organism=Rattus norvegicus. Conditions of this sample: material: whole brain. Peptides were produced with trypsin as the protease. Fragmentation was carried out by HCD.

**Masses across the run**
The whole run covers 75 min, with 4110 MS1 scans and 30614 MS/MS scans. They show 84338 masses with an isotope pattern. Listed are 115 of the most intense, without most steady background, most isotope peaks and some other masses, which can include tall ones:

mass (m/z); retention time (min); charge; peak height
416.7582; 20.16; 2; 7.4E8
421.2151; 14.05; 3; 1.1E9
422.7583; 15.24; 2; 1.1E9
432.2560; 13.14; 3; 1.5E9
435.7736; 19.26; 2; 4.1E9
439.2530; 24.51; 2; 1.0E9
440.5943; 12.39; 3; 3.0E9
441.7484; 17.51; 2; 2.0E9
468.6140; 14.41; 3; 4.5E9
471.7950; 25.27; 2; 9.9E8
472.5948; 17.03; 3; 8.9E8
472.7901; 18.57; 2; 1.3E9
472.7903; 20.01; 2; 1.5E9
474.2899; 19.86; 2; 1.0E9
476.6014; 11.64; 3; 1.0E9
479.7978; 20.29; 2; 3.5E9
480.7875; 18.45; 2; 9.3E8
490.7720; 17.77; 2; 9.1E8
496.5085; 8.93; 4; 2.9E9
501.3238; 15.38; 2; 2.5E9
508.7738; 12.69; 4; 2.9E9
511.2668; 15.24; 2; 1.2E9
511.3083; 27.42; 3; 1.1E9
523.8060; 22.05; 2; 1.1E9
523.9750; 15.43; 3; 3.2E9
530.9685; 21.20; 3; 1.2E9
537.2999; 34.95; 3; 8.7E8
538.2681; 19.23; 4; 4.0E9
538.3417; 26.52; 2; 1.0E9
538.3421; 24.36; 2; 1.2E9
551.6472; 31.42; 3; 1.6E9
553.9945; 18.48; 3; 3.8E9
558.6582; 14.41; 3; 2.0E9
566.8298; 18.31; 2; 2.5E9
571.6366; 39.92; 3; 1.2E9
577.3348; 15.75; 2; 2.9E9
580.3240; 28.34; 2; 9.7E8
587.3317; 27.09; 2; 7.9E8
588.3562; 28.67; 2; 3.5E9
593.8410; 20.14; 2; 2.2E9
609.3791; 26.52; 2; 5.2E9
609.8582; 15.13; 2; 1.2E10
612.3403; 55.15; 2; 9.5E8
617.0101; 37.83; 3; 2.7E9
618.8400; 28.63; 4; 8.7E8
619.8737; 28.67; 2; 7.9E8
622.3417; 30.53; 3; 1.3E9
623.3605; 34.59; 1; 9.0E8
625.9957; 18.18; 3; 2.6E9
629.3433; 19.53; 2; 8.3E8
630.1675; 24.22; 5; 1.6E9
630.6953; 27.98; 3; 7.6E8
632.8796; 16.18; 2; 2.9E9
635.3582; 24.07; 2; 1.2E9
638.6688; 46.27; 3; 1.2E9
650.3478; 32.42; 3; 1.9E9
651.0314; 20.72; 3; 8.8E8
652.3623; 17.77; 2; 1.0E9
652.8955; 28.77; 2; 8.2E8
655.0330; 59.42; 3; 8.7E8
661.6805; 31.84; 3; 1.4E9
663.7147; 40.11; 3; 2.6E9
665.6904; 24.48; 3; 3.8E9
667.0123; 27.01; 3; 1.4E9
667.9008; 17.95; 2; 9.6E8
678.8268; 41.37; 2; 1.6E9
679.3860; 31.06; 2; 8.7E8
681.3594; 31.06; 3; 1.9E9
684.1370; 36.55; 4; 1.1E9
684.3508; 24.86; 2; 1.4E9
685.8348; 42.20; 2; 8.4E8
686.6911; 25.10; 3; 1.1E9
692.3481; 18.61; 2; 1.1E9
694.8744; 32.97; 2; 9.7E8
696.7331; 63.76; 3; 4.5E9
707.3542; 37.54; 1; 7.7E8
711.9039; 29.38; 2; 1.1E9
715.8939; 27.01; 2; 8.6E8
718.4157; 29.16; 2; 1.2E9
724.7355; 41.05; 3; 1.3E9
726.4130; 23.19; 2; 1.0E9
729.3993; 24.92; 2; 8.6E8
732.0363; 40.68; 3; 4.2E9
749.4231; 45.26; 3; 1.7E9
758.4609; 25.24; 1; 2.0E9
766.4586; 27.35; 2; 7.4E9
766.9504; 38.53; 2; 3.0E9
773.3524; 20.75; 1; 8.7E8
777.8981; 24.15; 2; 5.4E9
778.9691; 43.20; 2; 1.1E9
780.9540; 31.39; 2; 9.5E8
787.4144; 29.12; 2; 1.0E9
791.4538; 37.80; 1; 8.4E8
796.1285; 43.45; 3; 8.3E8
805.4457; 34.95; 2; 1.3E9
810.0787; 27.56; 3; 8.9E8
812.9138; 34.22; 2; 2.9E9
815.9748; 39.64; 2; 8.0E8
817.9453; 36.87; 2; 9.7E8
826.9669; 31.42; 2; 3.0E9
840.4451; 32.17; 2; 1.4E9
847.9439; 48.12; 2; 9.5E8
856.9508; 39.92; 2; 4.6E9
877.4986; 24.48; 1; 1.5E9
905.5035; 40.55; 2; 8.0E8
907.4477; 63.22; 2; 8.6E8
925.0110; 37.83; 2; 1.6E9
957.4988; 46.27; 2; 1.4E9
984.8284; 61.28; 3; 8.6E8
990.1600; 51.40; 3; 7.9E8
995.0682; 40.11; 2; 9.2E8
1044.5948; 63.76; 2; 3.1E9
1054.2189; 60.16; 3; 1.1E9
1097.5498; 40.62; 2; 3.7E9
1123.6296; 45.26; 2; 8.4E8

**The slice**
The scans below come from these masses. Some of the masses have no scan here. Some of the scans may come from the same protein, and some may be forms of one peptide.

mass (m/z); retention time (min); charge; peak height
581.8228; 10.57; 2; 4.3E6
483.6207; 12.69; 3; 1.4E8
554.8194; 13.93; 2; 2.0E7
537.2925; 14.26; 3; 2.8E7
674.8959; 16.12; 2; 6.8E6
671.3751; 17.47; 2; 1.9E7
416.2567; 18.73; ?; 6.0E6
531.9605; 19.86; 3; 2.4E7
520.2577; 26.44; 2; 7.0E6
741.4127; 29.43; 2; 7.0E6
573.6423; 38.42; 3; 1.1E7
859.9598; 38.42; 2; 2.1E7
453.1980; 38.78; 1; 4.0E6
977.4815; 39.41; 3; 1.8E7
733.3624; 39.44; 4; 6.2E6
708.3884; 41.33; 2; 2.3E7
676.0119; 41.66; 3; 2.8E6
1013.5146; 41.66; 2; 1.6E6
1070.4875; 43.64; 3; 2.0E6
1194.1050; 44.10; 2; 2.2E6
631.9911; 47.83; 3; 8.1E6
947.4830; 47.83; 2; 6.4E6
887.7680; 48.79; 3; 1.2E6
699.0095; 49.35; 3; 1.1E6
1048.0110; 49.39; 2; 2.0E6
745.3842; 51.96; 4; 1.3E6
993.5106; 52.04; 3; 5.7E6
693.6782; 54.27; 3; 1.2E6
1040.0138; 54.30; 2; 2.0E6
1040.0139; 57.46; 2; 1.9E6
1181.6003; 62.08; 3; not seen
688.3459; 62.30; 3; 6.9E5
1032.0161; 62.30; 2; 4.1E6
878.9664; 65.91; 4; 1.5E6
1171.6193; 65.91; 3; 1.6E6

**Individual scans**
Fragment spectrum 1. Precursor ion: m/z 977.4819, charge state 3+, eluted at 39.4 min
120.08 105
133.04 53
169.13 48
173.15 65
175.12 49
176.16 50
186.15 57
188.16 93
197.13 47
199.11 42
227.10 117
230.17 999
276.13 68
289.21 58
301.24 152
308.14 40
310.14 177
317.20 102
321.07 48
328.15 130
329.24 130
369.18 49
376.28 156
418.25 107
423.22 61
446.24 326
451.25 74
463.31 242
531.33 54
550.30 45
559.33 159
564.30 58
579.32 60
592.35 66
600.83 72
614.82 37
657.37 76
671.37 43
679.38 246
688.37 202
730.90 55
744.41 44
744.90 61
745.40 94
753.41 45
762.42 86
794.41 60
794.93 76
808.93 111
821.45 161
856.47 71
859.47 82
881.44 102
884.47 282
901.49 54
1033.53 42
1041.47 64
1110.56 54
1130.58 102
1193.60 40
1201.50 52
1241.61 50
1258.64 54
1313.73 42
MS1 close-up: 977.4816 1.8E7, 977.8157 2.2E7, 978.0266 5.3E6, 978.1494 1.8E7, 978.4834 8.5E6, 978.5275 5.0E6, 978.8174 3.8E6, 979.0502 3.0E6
Call: [TMT6plex]-SEIEGRPETIFQLC[Carbamidomethyl]C[Carbamidomethyl]SDSESK[TMT6plex]
Probability: 99%
Source protein: TIAM Rac1 associated GEF 2 (Tiam2, D3ZMS5)
Peak identities: [(230.17, "intact tag"), (446.24, "b2"), (884.47, "b6-NH3"), (679.38, "y4"), (463.31, "y2"), (688.37, "b4"), (310.14, "PET-H2O internal"), (559.33, "b3"), (376.28, "y1"), (328.15, "PET internal"), (227.10, "PE internal"), (808.93, "b12^2+"), (418.25, "a2"), (120.08, "Imm-F"), (317.20, "b1"), (881.44, "y6"), (745.40, "b5"), (451.25, "b6^2+"), (856.47, "b13-H2O^2+"), (276.13, "FQ internal"), (592.35, "y3"), (1041.47, "y7"), (744.90, "b11^2+"), (794.41, "y5"), (289.21, "a1"), (564.30, "b8^2+"), (1110.56, "b8-NH3"), (901.49, "b6"), (531.33, "a3"), (133.04, "Imm-C(cam)"), (1201.50, "y8"), (321.07, "C[Carbamidomethyl]C[Carbamidomethyl] internal"), (671.37, "b10^2+"), (199.11, "PE-CO internal"), (614.82, "b9^2+")]

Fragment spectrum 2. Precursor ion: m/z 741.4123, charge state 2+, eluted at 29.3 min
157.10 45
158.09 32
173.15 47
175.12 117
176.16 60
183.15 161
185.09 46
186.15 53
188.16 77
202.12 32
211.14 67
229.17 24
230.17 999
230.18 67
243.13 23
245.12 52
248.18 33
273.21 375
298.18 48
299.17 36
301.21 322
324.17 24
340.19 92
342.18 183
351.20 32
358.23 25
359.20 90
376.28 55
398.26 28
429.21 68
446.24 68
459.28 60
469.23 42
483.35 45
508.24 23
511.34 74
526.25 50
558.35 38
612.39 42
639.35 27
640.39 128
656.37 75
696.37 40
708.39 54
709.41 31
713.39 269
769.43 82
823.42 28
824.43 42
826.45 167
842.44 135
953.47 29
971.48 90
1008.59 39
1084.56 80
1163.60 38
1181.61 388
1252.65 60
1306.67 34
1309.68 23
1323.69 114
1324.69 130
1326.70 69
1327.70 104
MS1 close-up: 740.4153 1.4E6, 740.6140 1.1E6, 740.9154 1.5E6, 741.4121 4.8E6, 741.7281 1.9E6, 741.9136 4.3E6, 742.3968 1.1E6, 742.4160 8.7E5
Call: [TMT6plex]-APLEEGPLSPSR
Probability: 99%
Source protein: Raftlin family member 2 (Rftn2, A0ABK0LKZ9)
Peak identities: [(230.17, "intact tag"), (1181.61, "y11"), (273.21, "a1"), (301.21, "b1"), (713.39, "y7"), (342.18, "y3-NH3"), (826.45, "b6"), (183.15, "PL-CO internal"), (842.44, "y8"), (640.39, "b4"), (175.12, "y1"), (340.19, "PLE internal"), (359.20, "y3"), (971.48, "y9"), (769.43, "b5"), (1084.56, "y10"), (656.37, "y6"), (511.34, "b3"), (446.24, "y4"), (429.21, "y4-NH3"), (211.14, "PL internal"), (245.12, "y2-NH3"), (526.25, "PLEEG internal"), (298.18, "PLS internal"), (185.09, "SP internal"), (483.35, "a3"), (157.10, "SP-CO internal"), (469.23, "PLEE internal"), (612.39, "a4"), (824.43, "y8-H2O"), (696.37, "y7-NH3"), (1163.60, "y11-H2O"), (158.09, "y1-NH3"), (953.47, "y9-H2O"), (398.26, "b2"), (639.35, "y6-NH3"), (243.13, "LE internal")]

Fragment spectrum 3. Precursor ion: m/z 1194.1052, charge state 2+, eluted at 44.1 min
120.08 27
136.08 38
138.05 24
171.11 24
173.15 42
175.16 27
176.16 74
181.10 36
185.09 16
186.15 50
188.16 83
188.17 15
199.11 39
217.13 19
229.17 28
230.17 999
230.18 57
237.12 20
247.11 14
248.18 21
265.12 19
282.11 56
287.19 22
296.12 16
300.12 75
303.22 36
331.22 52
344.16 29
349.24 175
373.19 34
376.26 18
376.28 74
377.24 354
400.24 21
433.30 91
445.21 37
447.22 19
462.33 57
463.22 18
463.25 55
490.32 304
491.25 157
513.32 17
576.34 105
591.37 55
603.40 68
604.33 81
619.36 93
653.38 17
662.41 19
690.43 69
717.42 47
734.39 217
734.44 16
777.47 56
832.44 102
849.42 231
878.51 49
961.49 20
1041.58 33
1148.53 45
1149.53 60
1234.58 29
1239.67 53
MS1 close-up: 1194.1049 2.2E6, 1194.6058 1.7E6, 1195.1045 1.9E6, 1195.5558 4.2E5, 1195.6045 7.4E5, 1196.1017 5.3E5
Call: [TMT6plex]-FLEDDPSDPTYTSSLGGK[TMT6plex]
Probability: 99%
Source protein: Ephrin type-B receptor 3 (Ephb3, A6JS76)
Peak identities: [(230.17, "intact tag"), (377.24, "b1"), (490.32, "b2"), (849.42, "b5"), (734.39, "b4"), (349.24, "a1"), (619.36, "b3"), (433.30, "y2"), (300.12, "DPS internal"), (376.28, "y1"), (690.43, "y5"), (603.40, "y4"), (1149.53, "b8 M+1"), (462.33, "a2"), (282.11, "DPS-H2O internal"), (777.47, "y6"), (591.37, "a3"), (1239.67, "y10"), (878.51, "y7"), (1148.53, "b8"), (199.11, "PT internal"), (136.08, "Imm-Y"), (181.10, "PT-H2O internal"), (1041.58, "y8"), (120.08, "Imm-F"), (171.11, "LG internal"), (237.12, "TY-CO internal"), (265.12, "TY internal"), (463.22, "PTYT internal"), (185.09, "PS internal"), (247.11, "TY-H2O internal")]

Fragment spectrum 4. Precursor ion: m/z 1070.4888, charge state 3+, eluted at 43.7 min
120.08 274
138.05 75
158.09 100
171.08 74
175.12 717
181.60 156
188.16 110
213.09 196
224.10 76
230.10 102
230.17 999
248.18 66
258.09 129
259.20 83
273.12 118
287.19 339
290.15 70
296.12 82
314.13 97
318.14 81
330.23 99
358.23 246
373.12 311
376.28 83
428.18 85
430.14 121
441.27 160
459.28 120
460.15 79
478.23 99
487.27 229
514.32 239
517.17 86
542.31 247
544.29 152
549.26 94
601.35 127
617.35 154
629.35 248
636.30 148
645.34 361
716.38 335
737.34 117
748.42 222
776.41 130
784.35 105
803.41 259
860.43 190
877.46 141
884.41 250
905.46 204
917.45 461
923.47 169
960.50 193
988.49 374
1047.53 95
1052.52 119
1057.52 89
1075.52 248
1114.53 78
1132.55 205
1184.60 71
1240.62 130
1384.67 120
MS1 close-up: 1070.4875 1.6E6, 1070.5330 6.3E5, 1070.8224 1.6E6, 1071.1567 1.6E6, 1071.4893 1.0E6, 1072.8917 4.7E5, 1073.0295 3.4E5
Call: [TMT6plex]-QEGTASGGASGPC[Carbamidomethyl]DSSFGSGISVFTSASTDR
Probability: 99%
Source protein: Protein VAC14 homolog (Vac14, Q80W92)
Peak identities: [(230.17, "intact tag"), (175.12, "y1"), (917.45, "b8"), (988.49, "b9"), (645.34, "b4"), (716.38, "b5"), (373.12, "PC[Carbamidomethyl]D internal"), (120.08, "Imm-F"), (803.41, "b6"), (884.41, "y8"), (1075.52, "b10"), (358.23, "b1"), (487.27, "b2"), (1132.55, "b11"), (960.50, "a9"), (860.43, "b7"), (617.35, "a4"), (544.29, "b3"), (636.30, "y6"), (1240.62, "y12"), (258.09, "PC[Carbamidomethyl] internal"), (430.14, "GPC[Carbamidomethyl]D internal"), (1384.67, "y14"), (459.28, "a2"), (273.12, "y2-NH3"), (737.34, "y7"), (230.10, "PC[Carbamidomethyl]-CO internal"), (158.09, "y1-NH3"), (478.23, "y4"), (330.23, "a1"), (1047.53, "a10"), (549.26, "y5"), (1057.52, "b10-H2O"), (460.15, "PC[Carbamidomethyl]DS internal"), (1114.53, "b11-H2O"), (290.15, "y2")]

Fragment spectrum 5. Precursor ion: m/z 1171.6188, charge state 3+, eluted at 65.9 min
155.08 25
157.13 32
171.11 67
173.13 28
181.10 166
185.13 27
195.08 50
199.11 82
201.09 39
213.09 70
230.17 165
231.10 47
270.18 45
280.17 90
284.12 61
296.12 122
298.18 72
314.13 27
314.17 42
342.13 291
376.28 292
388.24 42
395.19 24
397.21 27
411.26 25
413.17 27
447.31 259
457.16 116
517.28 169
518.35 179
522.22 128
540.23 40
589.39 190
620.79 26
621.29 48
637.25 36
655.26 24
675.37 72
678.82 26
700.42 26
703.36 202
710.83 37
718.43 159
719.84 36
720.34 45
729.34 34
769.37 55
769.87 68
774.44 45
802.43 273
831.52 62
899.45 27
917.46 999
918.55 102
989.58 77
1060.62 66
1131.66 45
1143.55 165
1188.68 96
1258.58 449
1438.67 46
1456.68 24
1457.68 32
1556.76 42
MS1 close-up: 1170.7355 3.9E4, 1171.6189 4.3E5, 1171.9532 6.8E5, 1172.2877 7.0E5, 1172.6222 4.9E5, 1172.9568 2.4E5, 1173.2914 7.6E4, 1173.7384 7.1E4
Call: [TMT6plex]-GTEWVDPEDPTVIAETELLGAAASIEAAAK[TMT6plex]
Probability: 99%
Source protein: Talin 2 (Tln2, D3ZA84)
Peak identities: [(917.46, "b6"), (1258.58, "b9"), (376.28, "y1"), (342.13, "DPE internal"), (802.43, "b5"), (447.31, "y2"), (703.36, "b4"), (589.39, "y4"), (518.35, "y3"), (517.28, "b3"), (181.10, "PT-H2O internal"), (1143.55, "b8"), (230.17, "intact tag"), (718.43, "y5"), (296.12, "DPT-H2O internal"), (457.16, "DPED internal"), (918.55, "y7"), (1188.68, "y11"), (280.17, "PTV-H2O internal"), (199.11, "PT internal"), (989.58, "y8"), (675.37, "a4"), (298.18, "PTV internal"), (213.09, "DP internal"), (171.11, "LG internal"), (1060.62, "y9"), (831.52, "y6"), (231.10, "TE internal"), (1438.67, "b11-H2O"), (774.44, "a5"), (1131.66, "y10"), (388.24, "b2"), (314.17, "IAE internal"), (540.23, "PEDPT internal"), (201.09, "AE internal"), (1457.68, "b11 M+1"), (157.13, "IA-CO internal"), (899.45, "b6-H2O"), (185.13, "IA internal"), (314.13, "DPT internal"), (700.42, "y5-H2O"), (411.26, "PTVI internal"), (1456.68, "b11")]

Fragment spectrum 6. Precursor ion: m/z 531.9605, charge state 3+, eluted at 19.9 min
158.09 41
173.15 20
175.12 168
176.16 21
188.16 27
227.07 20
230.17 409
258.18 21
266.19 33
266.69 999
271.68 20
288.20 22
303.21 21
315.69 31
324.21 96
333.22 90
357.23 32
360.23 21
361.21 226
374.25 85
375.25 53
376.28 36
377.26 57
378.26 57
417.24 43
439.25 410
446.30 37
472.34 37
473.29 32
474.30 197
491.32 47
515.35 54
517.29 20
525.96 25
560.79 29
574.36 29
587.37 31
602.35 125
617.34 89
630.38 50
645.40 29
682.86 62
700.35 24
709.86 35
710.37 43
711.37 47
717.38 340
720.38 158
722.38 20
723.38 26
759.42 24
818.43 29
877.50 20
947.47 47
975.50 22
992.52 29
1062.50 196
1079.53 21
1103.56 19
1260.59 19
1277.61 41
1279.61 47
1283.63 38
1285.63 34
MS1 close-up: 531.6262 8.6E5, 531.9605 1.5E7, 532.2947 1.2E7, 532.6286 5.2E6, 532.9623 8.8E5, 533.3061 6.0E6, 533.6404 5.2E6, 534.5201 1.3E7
Call: [TMT6plex]-MLQDTEDK[TMT6plex]R
Probability: 99%
Source protein: Wiskott-Aldrich syndrome protein family member (Wasf3, A0A8I6G8L2)
Peak identities: [(266.69, "y2^2+"), (439.25, "y5^2+"), (230.17, "intact tag"), (717.38, "b4"), (361.21, "b1"), (474.30, "b2"), (1062.50, "b7"), (175.12, "y1"), (602.35, "b3"), (324.21, "y3^2+"), (333.22, "a1"), (617.34, "y8^2+"), (515.35, "y2-NH3"), (630.38, "y3-NH3"), (947.47, "b6"), (158.09, "y1-NH3"), (446.30, "a2"), (473.29, "DK[TMT6plex] internal"), (315.69, "y3-NH3^2+"), (992.52, "y6"), (818.43, "b5"), (560.79, "y7^2+"), (574.36, "a3"), (525.96, "parent-H2O^3+"), (700.35, "b4-NH3"), (759.42, "y4-NH3"), (975.50, "y6-NH3"), (258.18, "y2-NH3^2+"), (877.50, "y5"), (1103.56, "y7-NH3")]

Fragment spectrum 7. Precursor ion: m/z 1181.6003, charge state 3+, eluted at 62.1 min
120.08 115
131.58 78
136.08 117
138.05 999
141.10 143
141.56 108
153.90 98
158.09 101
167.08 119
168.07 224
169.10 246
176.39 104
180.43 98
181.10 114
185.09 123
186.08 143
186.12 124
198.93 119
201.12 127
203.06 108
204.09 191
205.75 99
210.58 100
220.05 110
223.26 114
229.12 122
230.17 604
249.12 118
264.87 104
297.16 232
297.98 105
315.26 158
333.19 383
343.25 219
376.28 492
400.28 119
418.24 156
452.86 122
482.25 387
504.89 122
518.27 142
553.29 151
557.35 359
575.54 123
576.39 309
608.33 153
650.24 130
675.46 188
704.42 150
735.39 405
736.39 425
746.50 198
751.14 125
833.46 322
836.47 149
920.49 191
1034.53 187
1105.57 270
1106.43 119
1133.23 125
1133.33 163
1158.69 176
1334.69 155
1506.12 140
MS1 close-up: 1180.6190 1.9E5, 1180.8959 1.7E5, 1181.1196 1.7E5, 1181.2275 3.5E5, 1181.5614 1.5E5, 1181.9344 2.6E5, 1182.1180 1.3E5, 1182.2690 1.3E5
Call: [TMT6plex]-LVDFEPTYDSDDPAQFVTDPSVEAVSIK[TMT6plex]
Probability: 90%
Source protein: Zinc finger, DBF-type containing 2 (Zdbf2, D4A582)
Peak identities: [(230.17, "intact tag"), (376.28, "y1"), (557.35, "b3"), (833.46, "b5"), (576.39, "y3"), (297.16, "PAQ internal"), (343.25, "b1"), (746.50, "y5"), (675.46, "y4"), (1158.69, "y9"), (315.26, "a1"), (704.42, "b4"), (136.08, "Imm-Y"), (120.08, "Imm-F")]

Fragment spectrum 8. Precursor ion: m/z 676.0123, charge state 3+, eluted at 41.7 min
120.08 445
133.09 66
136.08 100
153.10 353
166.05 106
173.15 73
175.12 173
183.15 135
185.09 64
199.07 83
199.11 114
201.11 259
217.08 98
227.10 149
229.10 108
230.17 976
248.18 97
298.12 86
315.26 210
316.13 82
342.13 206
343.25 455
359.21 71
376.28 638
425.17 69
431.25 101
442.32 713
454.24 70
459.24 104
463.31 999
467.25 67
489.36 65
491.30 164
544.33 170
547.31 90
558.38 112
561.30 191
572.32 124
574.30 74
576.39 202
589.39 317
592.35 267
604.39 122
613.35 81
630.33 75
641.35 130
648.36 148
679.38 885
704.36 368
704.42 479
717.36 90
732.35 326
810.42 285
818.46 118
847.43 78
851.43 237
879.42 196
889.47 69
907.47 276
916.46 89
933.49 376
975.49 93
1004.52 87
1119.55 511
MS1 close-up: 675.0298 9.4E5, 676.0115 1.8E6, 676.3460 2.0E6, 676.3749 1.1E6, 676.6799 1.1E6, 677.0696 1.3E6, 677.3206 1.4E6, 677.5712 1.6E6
Call: [TMT6plex]-IVFDNDADPMSESK[TMT6plex]
Probability: 99%
Source protein: Integrin subunit alpha 6 (Itga6, A0ABK0LL92)
Peak identities: [(463.31, "y2"), (230.17, "intact tag"), (679.38, "y4"), (442.32, "b2"), (376.28, "y1"), (1119.55, "b8"), (704.42, "b4"), (343.25, "b1"), (120.08, "Imm-F"), (933.49, "b6"), (589.39, "b3"), (810.42, "y5"), (907.47, "y6"), (592.35, "y3"), (201.11, "PM-CO internal"), (315.26, "a1"), (818.46, "b5"), (229.10, "PM internal"), (217.08, "SE internal"), (916.46, "b6-NH3"), (1004.52, "b7"), (298.12, "PMS-H2O internal"), (199.07, "SE-H2O internal"), (316.13, "PMS internal"), (454.24, "y6^2+"), (889.47, "y6-H2O")]

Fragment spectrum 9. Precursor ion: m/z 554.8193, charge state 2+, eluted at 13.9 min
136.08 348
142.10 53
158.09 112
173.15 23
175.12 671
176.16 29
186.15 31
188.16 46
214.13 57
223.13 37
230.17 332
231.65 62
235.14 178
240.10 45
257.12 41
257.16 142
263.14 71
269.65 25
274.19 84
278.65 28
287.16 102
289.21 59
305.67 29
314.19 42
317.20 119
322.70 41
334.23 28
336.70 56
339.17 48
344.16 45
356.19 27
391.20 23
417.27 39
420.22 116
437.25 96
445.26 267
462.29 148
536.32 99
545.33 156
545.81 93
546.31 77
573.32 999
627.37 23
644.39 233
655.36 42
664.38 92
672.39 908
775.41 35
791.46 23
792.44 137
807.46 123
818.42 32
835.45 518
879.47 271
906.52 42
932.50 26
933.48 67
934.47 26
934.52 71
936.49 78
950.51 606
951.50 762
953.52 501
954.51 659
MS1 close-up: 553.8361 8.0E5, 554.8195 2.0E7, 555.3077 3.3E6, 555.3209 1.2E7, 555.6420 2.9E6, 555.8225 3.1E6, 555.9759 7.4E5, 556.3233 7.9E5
Call: [TMT6plex]-SQQVYVR
Probability: 99%
Source protein: Wiskott-Aldrich syndrome protein family member (Wasf3, A0A8I6G8L2)
Peak identities: [(573.32, "b3"), (672.39, "b4"), (175.12, "y1"), (835.45, "b5"), (136.08, "Imm-Y"), (230.17, "intact tag"), (445.26, "b2"), (644.39, "a4"), (235.14, "VY-CO internal"), (545.33, "a3"), (257.16, "y2-NH3"), (792.44, "y6"), (807.46, "a5"), (317.20, "b1"), (420.22, "y3-NH3"), (158.09, "y1-NH3"), (536.32, "y4"), (437.25, "y3"), (545.81, "parent-H2O^2+"), (664.38, "y5"), (274.19, "y2"), (546.31, "parent-NH3^2+"), (934.52, "b6"), (263.14, "VY internal"), (289.21, "a1"), (655.36, "b4-NH3"), (906.52, "a6"), (257.12, "QQ internal"), (417.27, "a2"), (775.41, "y6-NH3"), (818.42, "b5-NH3"), (356.19, "QQV internal"), (391.20, "QVY internal")]

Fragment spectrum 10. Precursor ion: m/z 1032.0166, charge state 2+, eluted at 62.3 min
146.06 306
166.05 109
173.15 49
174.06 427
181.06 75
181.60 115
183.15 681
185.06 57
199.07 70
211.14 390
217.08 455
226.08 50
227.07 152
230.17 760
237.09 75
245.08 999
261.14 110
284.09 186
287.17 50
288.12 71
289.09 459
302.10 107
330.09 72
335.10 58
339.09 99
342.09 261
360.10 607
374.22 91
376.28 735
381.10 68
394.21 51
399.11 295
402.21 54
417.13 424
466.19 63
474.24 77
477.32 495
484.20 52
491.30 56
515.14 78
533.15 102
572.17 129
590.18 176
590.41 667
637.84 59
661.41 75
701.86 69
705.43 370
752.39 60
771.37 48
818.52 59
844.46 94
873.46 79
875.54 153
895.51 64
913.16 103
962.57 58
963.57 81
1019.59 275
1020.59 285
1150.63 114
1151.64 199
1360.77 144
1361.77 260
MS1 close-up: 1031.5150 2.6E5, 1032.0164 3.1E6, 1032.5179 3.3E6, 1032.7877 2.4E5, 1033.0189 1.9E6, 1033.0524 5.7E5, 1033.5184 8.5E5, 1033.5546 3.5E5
Call: [Acetyl]-MDEDGLPLMGSGIDLTK[TMT6plex]
Probability: 99%
Source protein: WASH complex subunit 3 (Washc3, D3ZKX1)
Peak identities: [(230.17, "intact tag"), (376.28, "y1"), (590.41, "y3"), (360.10, "DED internal"), (477.32, "y2"), (289.09, "b2"), (174.06, "b1"), (417.13, "DEDG internal"), (705.43, "y4"), (146.06, "a1"), (1020.59, "y8 M+1"), (1019.59, "y8"), (342.09, "DED-H2O internal"), (284.09, "EDG-H2O internal"), (590.18, "b5"), (875.54, "y6"), (1360.77, "y11"), (572.17, "b5-H2O"), (1150.63, "y9"), (302.10, "EDG internal"), (533.15, "b4"), (515.14, "b4-H2O"), (818.52, "y5"), (962.57, "y7")]

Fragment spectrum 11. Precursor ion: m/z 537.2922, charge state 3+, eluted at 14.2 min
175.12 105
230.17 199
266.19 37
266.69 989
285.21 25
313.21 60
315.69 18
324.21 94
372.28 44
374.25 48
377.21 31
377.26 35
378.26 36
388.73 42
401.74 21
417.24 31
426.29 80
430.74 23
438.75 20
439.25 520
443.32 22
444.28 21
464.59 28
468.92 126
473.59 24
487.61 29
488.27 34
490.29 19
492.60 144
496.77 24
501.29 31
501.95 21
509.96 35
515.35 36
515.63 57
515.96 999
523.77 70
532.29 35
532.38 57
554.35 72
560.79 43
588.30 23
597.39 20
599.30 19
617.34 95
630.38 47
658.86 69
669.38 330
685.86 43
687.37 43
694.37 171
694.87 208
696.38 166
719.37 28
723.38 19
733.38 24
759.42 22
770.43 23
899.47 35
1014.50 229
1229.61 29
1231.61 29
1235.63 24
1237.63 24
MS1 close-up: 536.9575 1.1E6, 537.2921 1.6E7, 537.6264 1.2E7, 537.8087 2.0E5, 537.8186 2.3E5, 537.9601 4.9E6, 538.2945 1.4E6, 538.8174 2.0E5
Relative to scan 6, this peptide measures about 16.00 Da heavier. Recurring here: scan 6's y1, y2^2+, y3^2+, y5^2+, y7^2+ and y8^2+. Moved by the same mass: that scan's b1 to 377.21, b2 to 490.29, b4 to 733.38.
Call: [TMT6plex]-M[Oxidation]LQDTEDK[TMT6plex]R
Probability: 99%
Source protein: Wiskott-Aldrich syndrome protein family member (Wasf3, A0A8I6G8L2)
Peak identities: [(515.96, "parent-CH4SO^3+"), (266.69, "y2^2+"), (439.25, "y5^2+"), (669.38, "b4-CH4SO"), (1014.50, "b7-CH4SO"), (230.17, "intact tag"), (175.12, "y1"), (617.34, "y8^2+"), (324.21, "y3^2+"), (426.29, "b2-CH4SO"), (554.35, "b3-CH4SO"), (532.38, "y2"), (630.38, "y3-NH3"), (560.79, "y7^2+"), (388.73, "y4^2+"), (515.35, "y2-NH3"), (899.47, "b6-CH4SO"), (377.21, "b1"), (733.38, "b4"), (496.77, "y6^2+"), (430.74, "y5-NH3^2+"), (770.43, "b5-CH4SO"), (759.42, "y4-NH3"), (490.29, "b2"), (315.69, "y3-NH3^2+")]

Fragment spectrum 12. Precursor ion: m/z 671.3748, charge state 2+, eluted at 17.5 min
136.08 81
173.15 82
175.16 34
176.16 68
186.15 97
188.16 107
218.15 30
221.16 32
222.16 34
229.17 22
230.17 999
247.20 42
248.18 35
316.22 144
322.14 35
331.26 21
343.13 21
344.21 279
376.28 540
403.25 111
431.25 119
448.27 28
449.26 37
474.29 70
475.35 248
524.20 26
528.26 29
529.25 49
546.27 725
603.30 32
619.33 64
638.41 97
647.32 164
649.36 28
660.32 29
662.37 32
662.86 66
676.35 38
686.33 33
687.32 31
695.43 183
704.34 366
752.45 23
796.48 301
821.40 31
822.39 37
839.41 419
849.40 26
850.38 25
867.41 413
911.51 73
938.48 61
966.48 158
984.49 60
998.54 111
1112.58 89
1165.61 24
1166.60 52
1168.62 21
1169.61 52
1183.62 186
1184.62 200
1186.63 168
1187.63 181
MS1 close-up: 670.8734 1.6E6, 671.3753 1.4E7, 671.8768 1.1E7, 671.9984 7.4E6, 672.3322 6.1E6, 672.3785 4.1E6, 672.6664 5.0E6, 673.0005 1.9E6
Call: [TMT6plex]-NSDTGYVK[TMT6plex]
Probability: 99%
Source protein: DCC-interacting protein 13-beta (Appl2, B4F779)
Peak identities: [(230.17, "intact tag"), (546.27, "b3"), (376.28, "y1"), (839.41, "a6"), (867.41, "b6"), (704.34, "b5"), (796.48, "y5"), (344.21, "b1"), (475.35, "y2"), (695.43, "y4"), (647.32, "b4"), (966.48, "b7"), (316.22, "a1"), (431.25, "b2"), (998.54, "y7"), (403.25, "a2"), (638.41, "y3"), (136.08, "Imm-Y"), (911.51, "y6"), (662.86, "parent-NH3^2+"), (619.33, "a4"), (938.48, "a7"), (529.25, "b3-NH3"), (676.35, "a5"), (322.14, "TGY internal"), (686.33, "b5-H2O"), (662.37, "parent-H2O^2+"), (687.32, "b5-NH3"), (528.26, "b3-H2O"), (849.40, "b6-H2O"), (850.38, "b6-NH3")]

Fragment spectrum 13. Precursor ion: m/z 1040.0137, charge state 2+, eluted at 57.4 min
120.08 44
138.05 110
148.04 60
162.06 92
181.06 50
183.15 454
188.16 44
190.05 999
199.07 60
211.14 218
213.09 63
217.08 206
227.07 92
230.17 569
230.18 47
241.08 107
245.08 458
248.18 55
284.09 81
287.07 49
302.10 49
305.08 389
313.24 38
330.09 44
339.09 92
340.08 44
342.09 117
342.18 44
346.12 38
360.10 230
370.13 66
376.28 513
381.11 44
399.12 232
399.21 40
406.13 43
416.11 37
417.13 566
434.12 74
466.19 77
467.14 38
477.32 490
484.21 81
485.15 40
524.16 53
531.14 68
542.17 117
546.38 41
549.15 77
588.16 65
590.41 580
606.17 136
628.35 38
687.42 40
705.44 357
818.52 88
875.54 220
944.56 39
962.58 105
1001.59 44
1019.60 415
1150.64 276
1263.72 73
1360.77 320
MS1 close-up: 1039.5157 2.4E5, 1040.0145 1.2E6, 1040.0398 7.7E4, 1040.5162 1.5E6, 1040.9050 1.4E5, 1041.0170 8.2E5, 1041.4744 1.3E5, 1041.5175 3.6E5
Against scan 10, this peptide measures about 15.99 Da heavier. Shared peaks include scan 10's y3, y4, y5, y6, y7, y8, y9 and y11. Moved by the same mass: that scan's b1 to 190.05, b2 to 305.08, b4 to 549.15, b5 to 606.17.
Call: [Acetyl]-M[Oxidation]DEDGLPLMGSGIDLTK[TMT6plex]
Probability: 99%
Source protein: WASH complex subunit 3 (Washc3, D3ZKX1)
Peak identities: [(190.05, "b1"), (590.41, "y3"), (230.17, "intact tag"), (417.13, "DEDG internal"), (376.28, "y1"), (477.32, "y2"), (245.08, "DE internal"), (183.15, "LP-CO internal"), (1019.60, "y8"), (305.08, "b2"), (705.44, "y4"), (1360.77, "y11"), (1150.64, "y9"), (360.10, "DED internal"), (875.54, "y6"), (211.14, "LP internal"), (217.08, "DE-CO internal"), (606.17, "b5"), (342.09, "DED-H2O internal"), (542.17, "b5-CH4SO"), (241.08, "b2-CH4SO"), (962.58, "y7"), (227.07, "DE-H2O internal"), (162.06, "a1"), (818.52, "y5"), (284.09, "EDG-H2O internal"), (549.15, "b4"), (434.12, "b3"), (1263.72, "y10"), (531.14, "b4-H2O"), (370.13, "b3-CH4SO"), (588.16, "b5-H2O"), (302.10, "EDG internal"), (287.07, "b2-H2O"), (342.18, "PLM internal"), (1001.59, "y8-H2O"), (406.13, "a3"), (687.42, "y4-H2O"), (399.21, "PLMG internal"), (485.15, "b4-CH4SO"), (944.56, "y7-H2O"), (416.11, "b3-H2O")]

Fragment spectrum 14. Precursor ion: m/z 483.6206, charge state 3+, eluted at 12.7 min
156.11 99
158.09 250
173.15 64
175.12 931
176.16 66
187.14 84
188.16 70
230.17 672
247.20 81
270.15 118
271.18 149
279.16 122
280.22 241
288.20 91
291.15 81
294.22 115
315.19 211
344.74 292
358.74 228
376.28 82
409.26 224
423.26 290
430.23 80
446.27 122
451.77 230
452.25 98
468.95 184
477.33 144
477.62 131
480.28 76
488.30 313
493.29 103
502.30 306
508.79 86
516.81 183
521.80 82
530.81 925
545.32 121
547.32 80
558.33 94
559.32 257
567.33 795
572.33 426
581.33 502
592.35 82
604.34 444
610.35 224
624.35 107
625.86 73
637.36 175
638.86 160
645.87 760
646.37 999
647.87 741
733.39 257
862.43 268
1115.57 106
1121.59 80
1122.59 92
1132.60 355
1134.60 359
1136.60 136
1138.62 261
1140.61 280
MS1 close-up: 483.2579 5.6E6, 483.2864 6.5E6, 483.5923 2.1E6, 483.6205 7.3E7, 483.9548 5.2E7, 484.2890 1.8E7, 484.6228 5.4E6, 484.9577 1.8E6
Call: [TMT6plex]-K[TMT6plex]EEGTGTLR
Probability: 99%
Source protein: Talin 2 (Tln2, D3ZA84)
Peak identities: [(175.12, "y1"), (530.81, "b6^2+"), (230.17, "intact tag"), (581.33, "b7^2+"), (604.34, "y6"), (572.33, "b7-H2O^2+"), (502.30, "b5^2+"), (423.26, "b3^2+"), (862.43, "y8"), (733.39, "y7"), (158.09, "y1-NH3"), (451.77, "b4^2+"), (358.74, "b2^2+"), (271.18, "y2-NH3"), (477.62, "parent-H2O^3+"), (446.27, "y4"), (294.22, "b1^2+"), (493.29, "b5-H2O^2+"), (288.20, "y2"), (521.80, "b6-H2O^2+"), (547.32, "y5")]

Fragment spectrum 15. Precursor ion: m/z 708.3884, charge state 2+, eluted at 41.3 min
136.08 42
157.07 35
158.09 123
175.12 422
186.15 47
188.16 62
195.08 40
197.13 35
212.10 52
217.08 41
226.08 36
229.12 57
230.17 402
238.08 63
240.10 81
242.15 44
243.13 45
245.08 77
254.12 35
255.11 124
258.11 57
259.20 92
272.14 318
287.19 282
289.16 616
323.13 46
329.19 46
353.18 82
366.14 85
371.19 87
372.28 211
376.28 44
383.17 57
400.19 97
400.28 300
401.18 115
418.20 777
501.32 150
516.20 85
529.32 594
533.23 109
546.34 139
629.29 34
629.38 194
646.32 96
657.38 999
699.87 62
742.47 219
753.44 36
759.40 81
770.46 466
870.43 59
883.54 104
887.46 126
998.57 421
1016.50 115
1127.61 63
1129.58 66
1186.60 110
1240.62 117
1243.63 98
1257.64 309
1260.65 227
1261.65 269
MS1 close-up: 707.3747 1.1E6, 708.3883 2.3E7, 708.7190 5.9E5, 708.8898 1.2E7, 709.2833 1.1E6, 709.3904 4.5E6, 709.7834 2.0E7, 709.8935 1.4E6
Call: [TMT6plex]-GLEQLLDENR
Probability: 99%
Source protein: Cullin-4A (Cul4a, B2RYJ3)
Peak identities: [(657.38, "b4"), (418.20, "y3"), (289.16, "y2"), (529.32, "b3"), (770.46, "b5"), (175.12, "y1"), (998.57, "b7"), (230.17, "intact tag"), (272.14, "y2-NH3"), (400.28, "b2"), (287.19, "b1"), (742.47, "a5"), (372.28, "a2"), (629.38, "a4"), (501.32, "a3"), (887.46, "y7"), (158.09, "y1-NH3"), (1016.50, "y8"), (401.18, "y3-NH3"), (533.23, "y4"), (883.54, "b6"), (400.19, "y3-H2O"), (646.32, "y5"), (259.20, "a1"), (371.19, "LEQ internal"), (516.20, "y4-NH3"), (353.18, "LEQ-H2O internal"), (759.40, "y6"), (240.10, "EQ-H2O internal"), (245.08, "DE internal"), (1129.58, "y9"), (1127.61, "b8"), (699.87, "parent-NH3^2+"), (870.43, "y7-NH3"), (258.11, "EQ internal"), (229.12, "LD internal"), (243.13, "LE internal"), (242.15, "QL internal"), (217.08, "DE-CO internal"), (753.44, "b5-NH3"), (629.29, "y5-NH3")]

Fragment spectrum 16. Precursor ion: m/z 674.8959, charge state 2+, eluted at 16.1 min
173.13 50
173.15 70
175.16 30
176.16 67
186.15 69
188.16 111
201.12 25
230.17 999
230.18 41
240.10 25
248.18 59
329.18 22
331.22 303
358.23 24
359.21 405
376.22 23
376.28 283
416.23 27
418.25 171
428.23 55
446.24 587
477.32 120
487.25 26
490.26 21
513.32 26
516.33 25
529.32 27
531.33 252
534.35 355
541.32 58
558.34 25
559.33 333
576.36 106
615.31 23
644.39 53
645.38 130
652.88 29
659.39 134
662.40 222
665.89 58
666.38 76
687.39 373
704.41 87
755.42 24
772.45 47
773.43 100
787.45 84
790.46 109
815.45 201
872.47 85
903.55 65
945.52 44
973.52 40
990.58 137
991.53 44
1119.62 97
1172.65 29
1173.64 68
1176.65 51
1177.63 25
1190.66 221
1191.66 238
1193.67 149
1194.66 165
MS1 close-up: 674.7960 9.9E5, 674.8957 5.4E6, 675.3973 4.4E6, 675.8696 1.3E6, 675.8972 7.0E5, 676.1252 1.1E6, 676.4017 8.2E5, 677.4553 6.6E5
Call: [TMT6plex]-ESLQQGTK[TMT6plex]
Probability: 99%
Source protein: Signal transducer and activator of transcription (Stat6, A0ABK0M257)
Peak identities: [(230.17, "intact tag"), (446.24, "b2"), (359.21, "b1"), (687.39, "b4"), (534.35, "y3"), (559.33, "b3"), (331.22, "a1"), (376.28, "y1"), (531.33, "a3"), (662.40, "y4"), (815.45, "b5"), (418.25, "a2"), (990.58, "y7"), (659.39, "a4"), (645.38, "y4-NH3"), (477.32, "y2"), (790.46, "y5"), (773.43, "y5-NH3"), (872.47, "b6"), (787.45, "a5"), (666.38, "parent-NH3^2+"), (903.55, "y6"), (665.89, "parent-H2O^2+"), (541.32, "b3-H2O"), (428.23, "b2-H2O"), (644.39, "y4-H2O"), (173.13, "SL-CO internal"), (772.45, "y5-H2O"), (945.52, "a7"), (973.52, "b7"), (516.33, "y3-H2O"), (201.12, "SL internal"), (329.18, "SLQ internal")]

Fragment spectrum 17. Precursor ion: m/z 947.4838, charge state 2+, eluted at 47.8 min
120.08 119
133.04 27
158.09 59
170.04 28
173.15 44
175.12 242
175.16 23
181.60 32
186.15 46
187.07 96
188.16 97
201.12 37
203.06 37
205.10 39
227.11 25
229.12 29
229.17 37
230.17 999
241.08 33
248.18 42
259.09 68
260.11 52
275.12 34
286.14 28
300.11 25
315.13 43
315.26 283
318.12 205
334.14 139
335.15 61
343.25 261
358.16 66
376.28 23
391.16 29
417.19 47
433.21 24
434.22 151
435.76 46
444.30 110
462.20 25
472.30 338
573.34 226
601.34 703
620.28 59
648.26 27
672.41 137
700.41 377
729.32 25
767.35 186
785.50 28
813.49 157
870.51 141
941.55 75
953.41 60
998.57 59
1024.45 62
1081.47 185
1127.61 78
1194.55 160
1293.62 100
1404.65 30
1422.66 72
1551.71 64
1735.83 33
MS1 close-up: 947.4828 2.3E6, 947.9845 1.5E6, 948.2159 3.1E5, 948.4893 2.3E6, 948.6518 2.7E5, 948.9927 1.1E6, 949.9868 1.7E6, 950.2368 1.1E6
Call: [TMT6plex]-IEEVIGAGEFGEVC[Carbamidomethyl]R
Probability: 99%
Source protein: Ephrin type-B receptor 3 (Ephb3, A6JS76)
Peak identities: [(230.17, "intact tag"), (601.34, "b3"), (700.41, "b4"), (472.30, "b2"), (315.26, "a1"), (343.25, "b1"), (175.12, "y1"), (573.34, "a3"), (318.12, "y2-NH3"), (767.35, "y6"), (1081.47, "y10"), (1194.55, "y11"), (813.49, "b5"), (434.22, "y3"), (870.51, "b6"), (334.14, "GEF internal"), (672.41, "a4"), (120.08, "Imm-F"), (444.30, "a2"), (1293.62, "y12"), (187.07, "GE internal"), (1127.61, "b9"), (941.55, "b7"), (1422.66, "y13"), (259.09, "EE internal"), (358.16, "EEV internal"), (1551.71, "y14"), (1024.45, "y9"), (335.15, "y2"), (953.41, "y8"), (158.09, "y1-NH3"), (620.28, "y5"), (998.57, "b8"), (260.11, "VC[Carbamidomethyl] internal"), (417.19, "y3-NH3"), (315.13, "GAGE internal"), (205.10, "FG internal"), (201.12, "EV-CO internal"), (241.08, "EE-H2O internal"), (1404.65, "y13-H2O"), (229.12, "EV internal"), (391.16, "GEFG internal"), (286.14, "GEV internal"), (785.50, "a5"), (133.04, "Imm-C(cam)"), (433.21, "FGEV internal")]

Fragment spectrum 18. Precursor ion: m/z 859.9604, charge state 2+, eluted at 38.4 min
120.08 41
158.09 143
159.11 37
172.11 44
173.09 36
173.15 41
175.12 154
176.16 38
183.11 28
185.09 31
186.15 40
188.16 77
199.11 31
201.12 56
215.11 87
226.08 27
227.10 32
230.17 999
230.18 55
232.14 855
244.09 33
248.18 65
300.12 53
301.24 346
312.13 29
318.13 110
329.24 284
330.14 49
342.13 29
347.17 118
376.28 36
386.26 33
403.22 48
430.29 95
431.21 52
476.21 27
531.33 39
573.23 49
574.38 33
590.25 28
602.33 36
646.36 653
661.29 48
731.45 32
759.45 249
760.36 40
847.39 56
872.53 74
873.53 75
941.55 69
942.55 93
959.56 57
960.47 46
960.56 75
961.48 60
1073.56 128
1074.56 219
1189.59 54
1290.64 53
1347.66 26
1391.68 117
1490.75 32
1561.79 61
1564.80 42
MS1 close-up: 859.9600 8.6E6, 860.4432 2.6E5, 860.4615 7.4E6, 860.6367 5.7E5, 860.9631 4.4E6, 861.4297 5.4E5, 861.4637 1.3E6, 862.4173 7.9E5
Call: [TMT6plex]-VTTDIISVANEDGR
Probability: 99%
Source protein: Teneurin transmembrane protein 4 (Tenm4, A0ABK0LJN5)
Peak identities: [(230.17, "intact tag"), (232.14, "y2"), (646.36, "b4"), (301.24, "a1"), (329.24, "b1"), (759.45, "b5"), (175.12, "y1"), (158.09, "y1-NH3"), (1073.56, "y10"), (347.17, "y3"), (318.13, "TTD internal"), (430.29, "b2"), (215.11, "y2-NH3"), (873.53, "b6 M+1"), (872.53, "b6"), (941.55, "b7-H2O"), (959.56, "b7"), (847.39, "y8"), (201.12, "IS internal"), (300.12, "TTD-H2O internal"), (431.21, "TTDI internal"), (330.14, "y3-NH3"), (573.23, "y5-NH3"), (661.29, "y6"), (960.47, "y9"), (760.36, "y7"), (531.33, "b3"), (244.09, "NE internal"), (731.45, "a5"), (590.25, "y5"), (183.11, "IS-H2O internal"), (226.08, "NE-H2O internal"), (476.21, "y4")]

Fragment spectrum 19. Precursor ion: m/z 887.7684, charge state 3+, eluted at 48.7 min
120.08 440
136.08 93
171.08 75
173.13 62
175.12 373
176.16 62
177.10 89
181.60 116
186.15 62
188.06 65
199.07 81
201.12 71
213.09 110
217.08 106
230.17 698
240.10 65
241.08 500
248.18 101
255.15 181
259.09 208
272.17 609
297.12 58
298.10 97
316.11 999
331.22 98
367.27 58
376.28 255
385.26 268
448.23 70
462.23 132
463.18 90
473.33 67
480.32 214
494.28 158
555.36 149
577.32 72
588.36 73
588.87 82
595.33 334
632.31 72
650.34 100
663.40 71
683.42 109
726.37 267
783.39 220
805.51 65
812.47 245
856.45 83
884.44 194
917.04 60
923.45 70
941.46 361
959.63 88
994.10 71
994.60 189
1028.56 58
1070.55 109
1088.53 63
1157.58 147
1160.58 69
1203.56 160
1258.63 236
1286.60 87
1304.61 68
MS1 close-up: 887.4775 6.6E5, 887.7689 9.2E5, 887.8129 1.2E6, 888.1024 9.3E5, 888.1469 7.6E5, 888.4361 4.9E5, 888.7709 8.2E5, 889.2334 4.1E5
Call: [TMT6plex]-TYTMGTGFDTVTSEEEQGIIPR
Probability: 99%
Source protein: Kinesin-like protein KIF21B (Kif21b, F1M5N7)
Peak identities: [(230.17, "intact tag"), (272.17, "y2"), (241.08, "EE-H2O internal"), (120.08, "Imm-F"), (175.12, "y1"), (941.46, "b7"), (595.33, "b3"), (385.26, "y3"), (726.37, "b4"), (812.47, "y7"), (1258.63, "y11"), (783.39, "b5"), (259.09, "EE internal"), (884.44, "b6"), (255.15, "y2-NH3"), (1203.56, "b9"), (494.28, "b2"), (555.36, "y5"), (1157.58, "y10"), (683.42, "y6"), (1070.55, "y9"), (217.08, "DT internal"), (331.22, "b1"), (136.08, "Imm-Y"), (1286.60, "b10-H2O"), (856.45, "a6"), (199.07, "DT-H2O internal"), (577.32, "b3-H2O"), (201.12, "TV internal"), (923.45, "b7-H2O"), (1304.61, "b10"), (1088.53, "b8"), (173.13, "TV-CO internal")]

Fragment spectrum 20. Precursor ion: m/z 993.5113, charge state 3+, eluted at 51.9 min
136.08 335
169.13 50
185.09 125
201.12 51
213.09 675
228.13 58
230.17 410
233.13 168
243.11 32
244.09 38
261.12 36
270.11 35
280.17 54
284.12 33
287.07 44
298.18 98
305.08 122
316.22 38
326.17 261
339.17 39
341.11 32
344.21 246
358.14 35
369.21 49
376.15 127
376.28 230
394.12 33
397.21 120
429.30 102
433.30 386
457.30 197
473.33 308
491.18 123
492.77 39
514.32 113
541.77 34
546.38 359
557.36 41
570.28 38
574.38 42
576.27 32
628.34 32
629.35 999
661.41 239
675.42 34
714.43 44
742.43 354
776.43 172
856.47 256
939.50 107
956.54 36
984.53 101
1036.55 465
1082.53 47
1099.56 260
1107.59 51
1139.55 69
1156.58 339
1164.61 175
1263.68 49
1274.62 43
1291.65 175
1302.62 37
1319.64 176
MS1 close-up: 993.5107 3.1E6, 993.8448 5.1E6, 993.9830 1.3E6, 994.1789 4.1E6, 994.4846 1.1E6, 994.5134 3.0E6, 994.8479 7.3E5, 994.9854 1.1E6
Call: [TMT6plex]-NIGDINQDGYPDIAVGAPYDDLGK[TMT6plex]
Probability: 99%
Source protein: Integrin subunit alpha 6 (Itga6, A0ABK0LL92)
Peak identities: [(629.35, "b4"), (213.09, "PD internal"), (1036.55, "y7"), (230.17, "intact tag"), (433.30, "y2"), (546.38, "y3"), (742.43, "b5"), (1156.58, "b9"), (136.08, "Imm-Y"), (326.17, "PDI internal"), (1099.56, "b8"), (856.47, "b6"), (344.21, "b1"), (661.41, "y4"), (376.28, "y1"), (457.30, "b2"), (1319.64, "b10"), (1291.65, "a10"), (1164.61, "y9"), (776.43, "y5"), (233.13, "YP-CO internal"), (376.15, "YPD internal"), (185.09, "PD-CO internal"), (491.18, "PYDD internal"), (397.21, "PDIA internal"), (514.32, "b3"), (939.50, "y6"), (429.30, "a2"), (984.53, "b7"), (1139.55, "b9-NH3"), (228.13, "IN internal"), (1107.59, "y8"), (1263.68, "y10"), (1082.53, "b8-NH3"), (714.43, "a5"), (244.09, "QD internal"), (316.22, "a1"), (1302.62, "b10-NH3"), (261.12, "YP internal"), (956.54, "a7"), (358.14, "NQD internal"), (394.12, "YDD internal"), (243.11, "NQ internal")]

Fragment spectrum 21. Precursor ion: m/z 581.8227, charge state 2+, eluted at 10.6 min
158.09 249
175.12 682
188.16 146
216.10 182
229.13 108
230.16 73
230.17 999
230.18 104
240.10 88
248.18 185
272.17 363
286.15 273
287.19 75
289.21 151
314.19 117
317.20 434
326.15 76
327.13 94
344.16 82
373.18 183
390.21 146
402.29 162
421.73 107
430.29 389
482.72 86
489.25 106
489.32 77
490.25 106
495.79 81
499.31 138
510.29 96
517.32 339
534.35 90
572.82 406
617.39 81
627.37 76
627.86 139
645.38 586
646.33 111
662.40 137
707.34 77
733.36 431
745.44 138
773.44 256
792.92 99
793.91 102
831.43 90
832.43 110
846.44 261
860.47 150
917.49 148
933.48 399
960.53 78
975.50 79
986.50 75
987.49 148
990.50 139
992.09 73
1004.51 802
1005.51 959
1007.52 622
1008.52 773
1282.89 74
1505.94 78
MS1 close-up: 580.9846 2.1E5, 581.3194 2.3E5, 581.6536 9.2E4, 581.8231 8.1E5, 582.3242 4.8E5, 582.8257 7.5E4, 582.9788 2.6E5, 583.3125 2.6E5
Call: [TMT6plex]-SISQQSGAR
Probability: 99%
Source protein: Far upstream element-binding protein 1 (Fubp1, Q32PX7)
Peak identities: [(230.17, "intact tag"), (175.12, "y1"), (645.38, "b4"), (317.20, "b1"), (733.36, "y7"), (572.82, "parent-H2O^2+"), (430.29, "b2"), (517.32, "b3"), (286.15, "y3-NH3"), (846.44, "y8"), (773.44, "b5"), (158.09, "y1-NH3"), (373.18, "y4-NH3"), (216.10, "SQ internal"), (402.29, "a2"), (289.21, "a1"), (860.47, "b6"), (917.49, "b7"), (390.21, "y4"), (499.31, "b3-H2O"), (745.44, "a5"), (646.33, "y6"), (229.13, "y2-NH3"), (344.16, "SQQ internal"), (617.39, "a4"), (489.32, "a3"), (326.15, "SQQ-H2O internal"), (627.37, "b4-H2O")]

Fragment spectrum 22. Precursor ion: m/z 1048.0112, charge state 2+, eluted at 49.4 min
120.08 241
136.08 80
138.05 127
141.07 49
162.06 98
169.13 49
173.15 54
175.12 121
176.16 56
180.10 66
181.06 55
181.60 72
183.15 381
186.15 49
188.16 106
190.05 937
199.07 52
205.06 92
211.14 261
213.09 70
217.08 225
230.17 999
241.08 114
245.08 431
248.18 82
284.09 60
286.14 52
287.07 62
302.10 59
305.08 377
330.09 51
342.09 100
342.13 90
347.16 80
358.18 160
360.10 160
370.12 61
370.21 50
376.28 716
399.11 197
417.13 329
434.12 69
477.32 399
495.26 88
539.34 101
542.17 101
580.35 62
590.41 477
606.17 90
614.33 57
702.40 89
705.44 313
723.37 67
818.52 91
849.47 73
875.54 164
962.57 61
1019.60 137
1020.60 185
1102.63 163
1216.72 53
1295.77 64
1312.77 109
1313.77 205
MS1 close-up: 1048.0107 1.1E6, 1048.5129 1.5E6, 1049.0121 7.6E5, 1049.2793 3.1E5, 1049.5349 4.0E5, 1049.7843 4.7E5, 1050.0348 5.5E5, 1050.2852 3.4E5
Relative to scan 13, the neutral mass is about 15.99 Da heavier. The peaks in common include scan 13's y1, y2, y3, y4, y5, y6, y7 and y8.
Call: [Acetyl]-M[Oxidation]DEDGLPLM[Oxidation]GSGIDLTK[TMT6plex]
Probability: 99%
Source protein: WASH complex subunit 3 (Washc3, D3ZKX1)
Peak identities: [(230.17, "intact tag"), (190.05, "b1"), (376.28, "y1"), (590.41, "y3"), (477.32, "y2"), (305.08, "b2"), (417.13, "DEDG internal"), (705.44, "y4"), (875.54, "y6"), (1102.63, "y9-CH4SO"), (360.10, "DED internal"), (358.18, "PLM[Oxidation] internal"), (1019.60, "y8"), (241.08, "b2-CH4SO"), (1312.77, "y11-CH4SO"), (542.17, "b5-CH4SO"), (342.09, "DED-H2O internal"), (162.06, "a1"), (818.52, "y5"), (606.17, "b5"), (434.12, "b3"), (287.07, "b2-H2O"), (962.57, "y7"), (370.12, "b3-CH4SO"), (284.09, "EDG-H2O internal"), (302.10, "EDG internal"), (286.14, "DGL internal")]

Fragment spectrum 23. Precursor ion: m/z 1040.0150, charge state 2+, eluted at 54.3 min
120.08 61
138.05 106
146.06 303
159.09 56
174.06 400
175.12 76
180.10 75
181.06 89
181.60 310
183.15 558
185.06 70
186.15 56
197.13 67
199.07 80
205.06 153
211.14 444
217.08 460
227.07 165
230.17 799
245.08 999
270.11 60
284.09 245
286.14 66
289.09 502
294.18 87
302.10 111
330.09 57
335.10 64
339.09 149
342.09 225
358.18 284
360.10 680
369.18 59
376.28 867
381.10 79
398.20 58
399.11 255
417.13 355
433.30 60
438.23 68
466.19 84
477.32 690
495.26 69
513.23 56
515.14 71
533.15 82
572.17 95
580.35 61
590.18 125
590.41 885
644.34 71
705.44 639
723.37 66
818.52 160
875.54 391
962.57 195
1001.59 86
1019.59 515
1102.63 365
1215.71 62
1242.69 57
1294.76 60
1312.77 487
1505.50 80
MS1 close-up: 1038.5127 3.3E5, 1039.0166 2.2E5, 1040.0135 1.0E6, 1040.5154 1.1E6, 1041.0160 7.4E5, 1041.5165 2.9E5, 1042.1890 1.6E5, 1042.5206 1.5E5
Same precursor as scan 13, but 3 min earlier. A modification may sit on another residue here, which would move the fragments between the two sites. The peaks in common include scan 13's y1, y2, y3, y4, y5, y6, y7 and y8.
Call: [Acetyl]-MDEDGLPLM[Oxidation]GSGIDLTK[TMT6plex]
Probability: 99%
Source protein: WASH complex subunit 3 (Washc3, D3ZKX1)
Peak identities: [(590.41, "y3"), (376.28, "y1"), (230.17, "intact tag"), (477.32, "y2"), (360.10, "DED internal"), (705.44, "y4"), (1019.59, "y8"), (289.09, "b2"), (1312.77, "y11-CH4SO"), (174.06, "b1"), (875.54, "y6"), (1102.63, "y9-CH4SO"), (417.13, "DEDG internal"), (146.06, "a1"), (358.18, "PLM[Oxidation] internal"), (284.09, "EDG-H2O internal"), (342.09, "DED-H2O internal"), (962.57, "y7"), (818.52, "y5"), (590.18, "b5"), (302.10, "EDG internal"), (572.17, "b5-H2O"), (1001.59, "y8-H2O"), (533.15, "b4"), (515.14, "b4-H2O"), (286.14, "DGL internal"), (1215.71, "y10-CH4SO")]

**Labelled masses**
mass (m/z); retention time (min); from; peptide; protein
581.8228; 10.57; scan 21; [TMT6plex]-SISQQSGAR; Fubp1
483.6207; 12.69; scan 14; [TMT6plex]-K[TMT6plex]EEGTGTLR; Tln2
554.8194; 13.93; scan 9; [TMT6plex]-SQQVYVR; Wasf3
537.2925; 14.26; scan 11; [TMT6plex]-M[Oxidation]LQDTEDK[TMT6plex]R; Wasf3
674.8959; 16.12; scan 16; [TMT6plex]-ESLQQGTK[TMT6plex]; Stat6
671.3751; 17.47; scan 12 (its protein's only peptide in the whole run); [TMT6plex]-NSDTGYVK[TMT6plex]; Appl2 (rests on one peptide)
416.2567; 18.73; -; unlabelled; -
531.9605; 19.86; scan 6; [TMT6plex]-MLQDTEDK[TMT6plex]R; Wasf3
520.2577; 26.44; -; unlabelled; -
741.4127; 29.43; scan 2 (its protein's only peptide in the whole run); [TMT6plex]-APLEEGPLSPSR; Rftn2 (rests on one peptide)
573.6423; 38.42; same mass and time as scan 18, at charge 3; [TMT6plex]-VTTDIISVANEDGR; Tenm4
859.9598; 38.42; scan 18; [TMT6plex]-VTTDIISVANEDGR; Tenm4
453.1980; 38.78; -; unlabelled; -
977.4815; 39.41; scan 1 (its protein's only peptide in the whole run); [TMT6plex]-SEIEGRPETIFQLC[Carbamidomethyl]C[Carbamidomethyl]SDSESK[TMT6plex]; Tiam2 (rests on one peptide)
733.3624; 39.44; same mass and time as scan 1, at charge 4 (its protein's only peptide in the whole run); [TMT6plex]-SEIEGRPETIFQLC[Carbamidomethyl]C[Carbamidomethyl]SDSESK[TMT6plex]; Tiam2 (rests on one peptide)
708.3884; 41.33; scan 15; [TMT6plex]-GLEQLLDENR; Cul4a
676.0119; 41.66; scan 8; [TMT6plex]-IVFDNDADPMSESK[TMT6plex]; Itga6
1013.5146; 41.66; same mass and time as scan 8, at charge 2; [TMT6plex]-IVFDNDADPMSESK[TMT6plex]; Itga6
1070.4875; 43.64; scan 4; [TMT6plex]-QEGTASGGASGPC[Carbamidomethyl]DSSFGSGISVFTSASTDR; Vac14
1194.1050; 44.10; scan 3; [TMT6plex]-FLEDDPSDPTYTSSLGGK[TMT6plex]; Ephb3
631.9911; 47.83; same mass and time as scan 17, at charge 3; [TMT6plex]-IEEVIGAGEFGEVC[Carbamidomethyl]R; Ephb3
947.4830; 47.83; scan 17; [TMT6plex]-IEEVIGAGEFGEVC[Carbamidomethyl]R; Ephb3
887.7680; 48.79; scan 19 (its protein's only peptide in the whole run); [TMT6plex]-TYTMGTGFDTVTSEEEQGIIPR; Kif21b (rests on one peptide)
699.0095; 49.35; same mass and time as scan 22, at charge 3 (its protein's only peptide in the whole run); [Acetyl]-M[Oxidation]DEDGLPLM[Oxidation]GSGIDLTK[TMT6plex]; Washc3 (rests on one peptide)
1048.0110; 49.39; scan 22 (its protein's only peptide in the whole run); [Acetyl]-M[Oxidation]DEDGLPLM[Oxidation]GSGIDLTK[TMT6plex]; Washc3 (rests on one peptide)
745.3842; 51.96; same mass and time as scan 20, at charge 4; [TMT6plex]-NIGDINQDGYPDIAVGAPYDDLGK[TMT6plex]; Itga6
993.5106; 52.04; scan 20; [TMT6plex]-NIGDINQDGYPDIAVGAPYDDLGK[TMT6plex]; Itga6
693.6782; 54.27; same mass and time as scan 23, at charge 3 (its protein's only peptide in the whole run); [Acetyl]-MDEDGLPLM[Oxidation]GSGIDLTK[TMT6plex]; Washc3 (rests on one peptide)
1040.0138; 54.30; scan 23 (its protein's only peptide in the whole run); [Acetyl]-MDEDGLPLM[Oxidation]GSGIDLTK[TMT6plex]; Washc3 (rests on one peptide)
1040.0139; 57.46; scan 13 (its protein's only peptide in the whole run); [Acetyl]-M[Oxidation]DEDGLPLMGSGIDLTK[TMT6plex]; Washc3 (rests on one peptide)
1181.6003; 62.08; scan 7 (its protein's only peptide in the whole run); [TMT6plex]-LVDFEPTYDSDDPAQFVTDPSVEAVSIK[TMT6plex]; Zdbf2 (rests on one peptide)
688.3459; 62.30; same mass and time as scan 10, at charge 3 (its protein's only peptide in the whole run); [Acetyl]-MDEDGLPLMGSGIDLTK[TMT6plex]; Washc3 (rests on one peptide)
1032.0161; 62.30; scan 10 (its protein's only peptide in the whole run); [Acetyl]-MDEDGLPLMGSGIDLTK[TMT6plex]; Washc3 (rests on one peptide)
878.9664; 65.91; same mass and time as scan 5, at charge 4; [TMT6plex]-GTEWVDPEDPTVIAETELLGAAASIEAAAK[TMT6plex]; Tln2
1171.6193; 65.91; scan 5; [TMT6plex]-GTEWVDPEDPTVIAETELLGAAASIEAAAK[TMT6plex]; Tln2

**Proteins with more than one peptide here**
- Scans 3 and 17: 2 peptides of Ephrin type-B receptor 3 (Ephb3, A6JS76). These scans cover residues 630-644 and 777-794 of its 1048 residues.
- Scans 5 and 14: 2 peptides of Talin 2 (Tln2, D3ZA84). These scans cover residues 142-150 and 2295-2324 of its 2559 residues.
- Scans 6, 9 and 11: 2 peptides of Wiskott-Aldrich syndrome protein family member (Wasf3, A0A8I6G8L2). These scans cover residues 165-173 and 191-197 of its 499 residues.
- Scans 8 and 20: 2 peptides of Integrin subunit alpha 6 (Itga6, A0ABK0LL92). These scans cover residues 97-110 and 422-445 of its 1129 residues.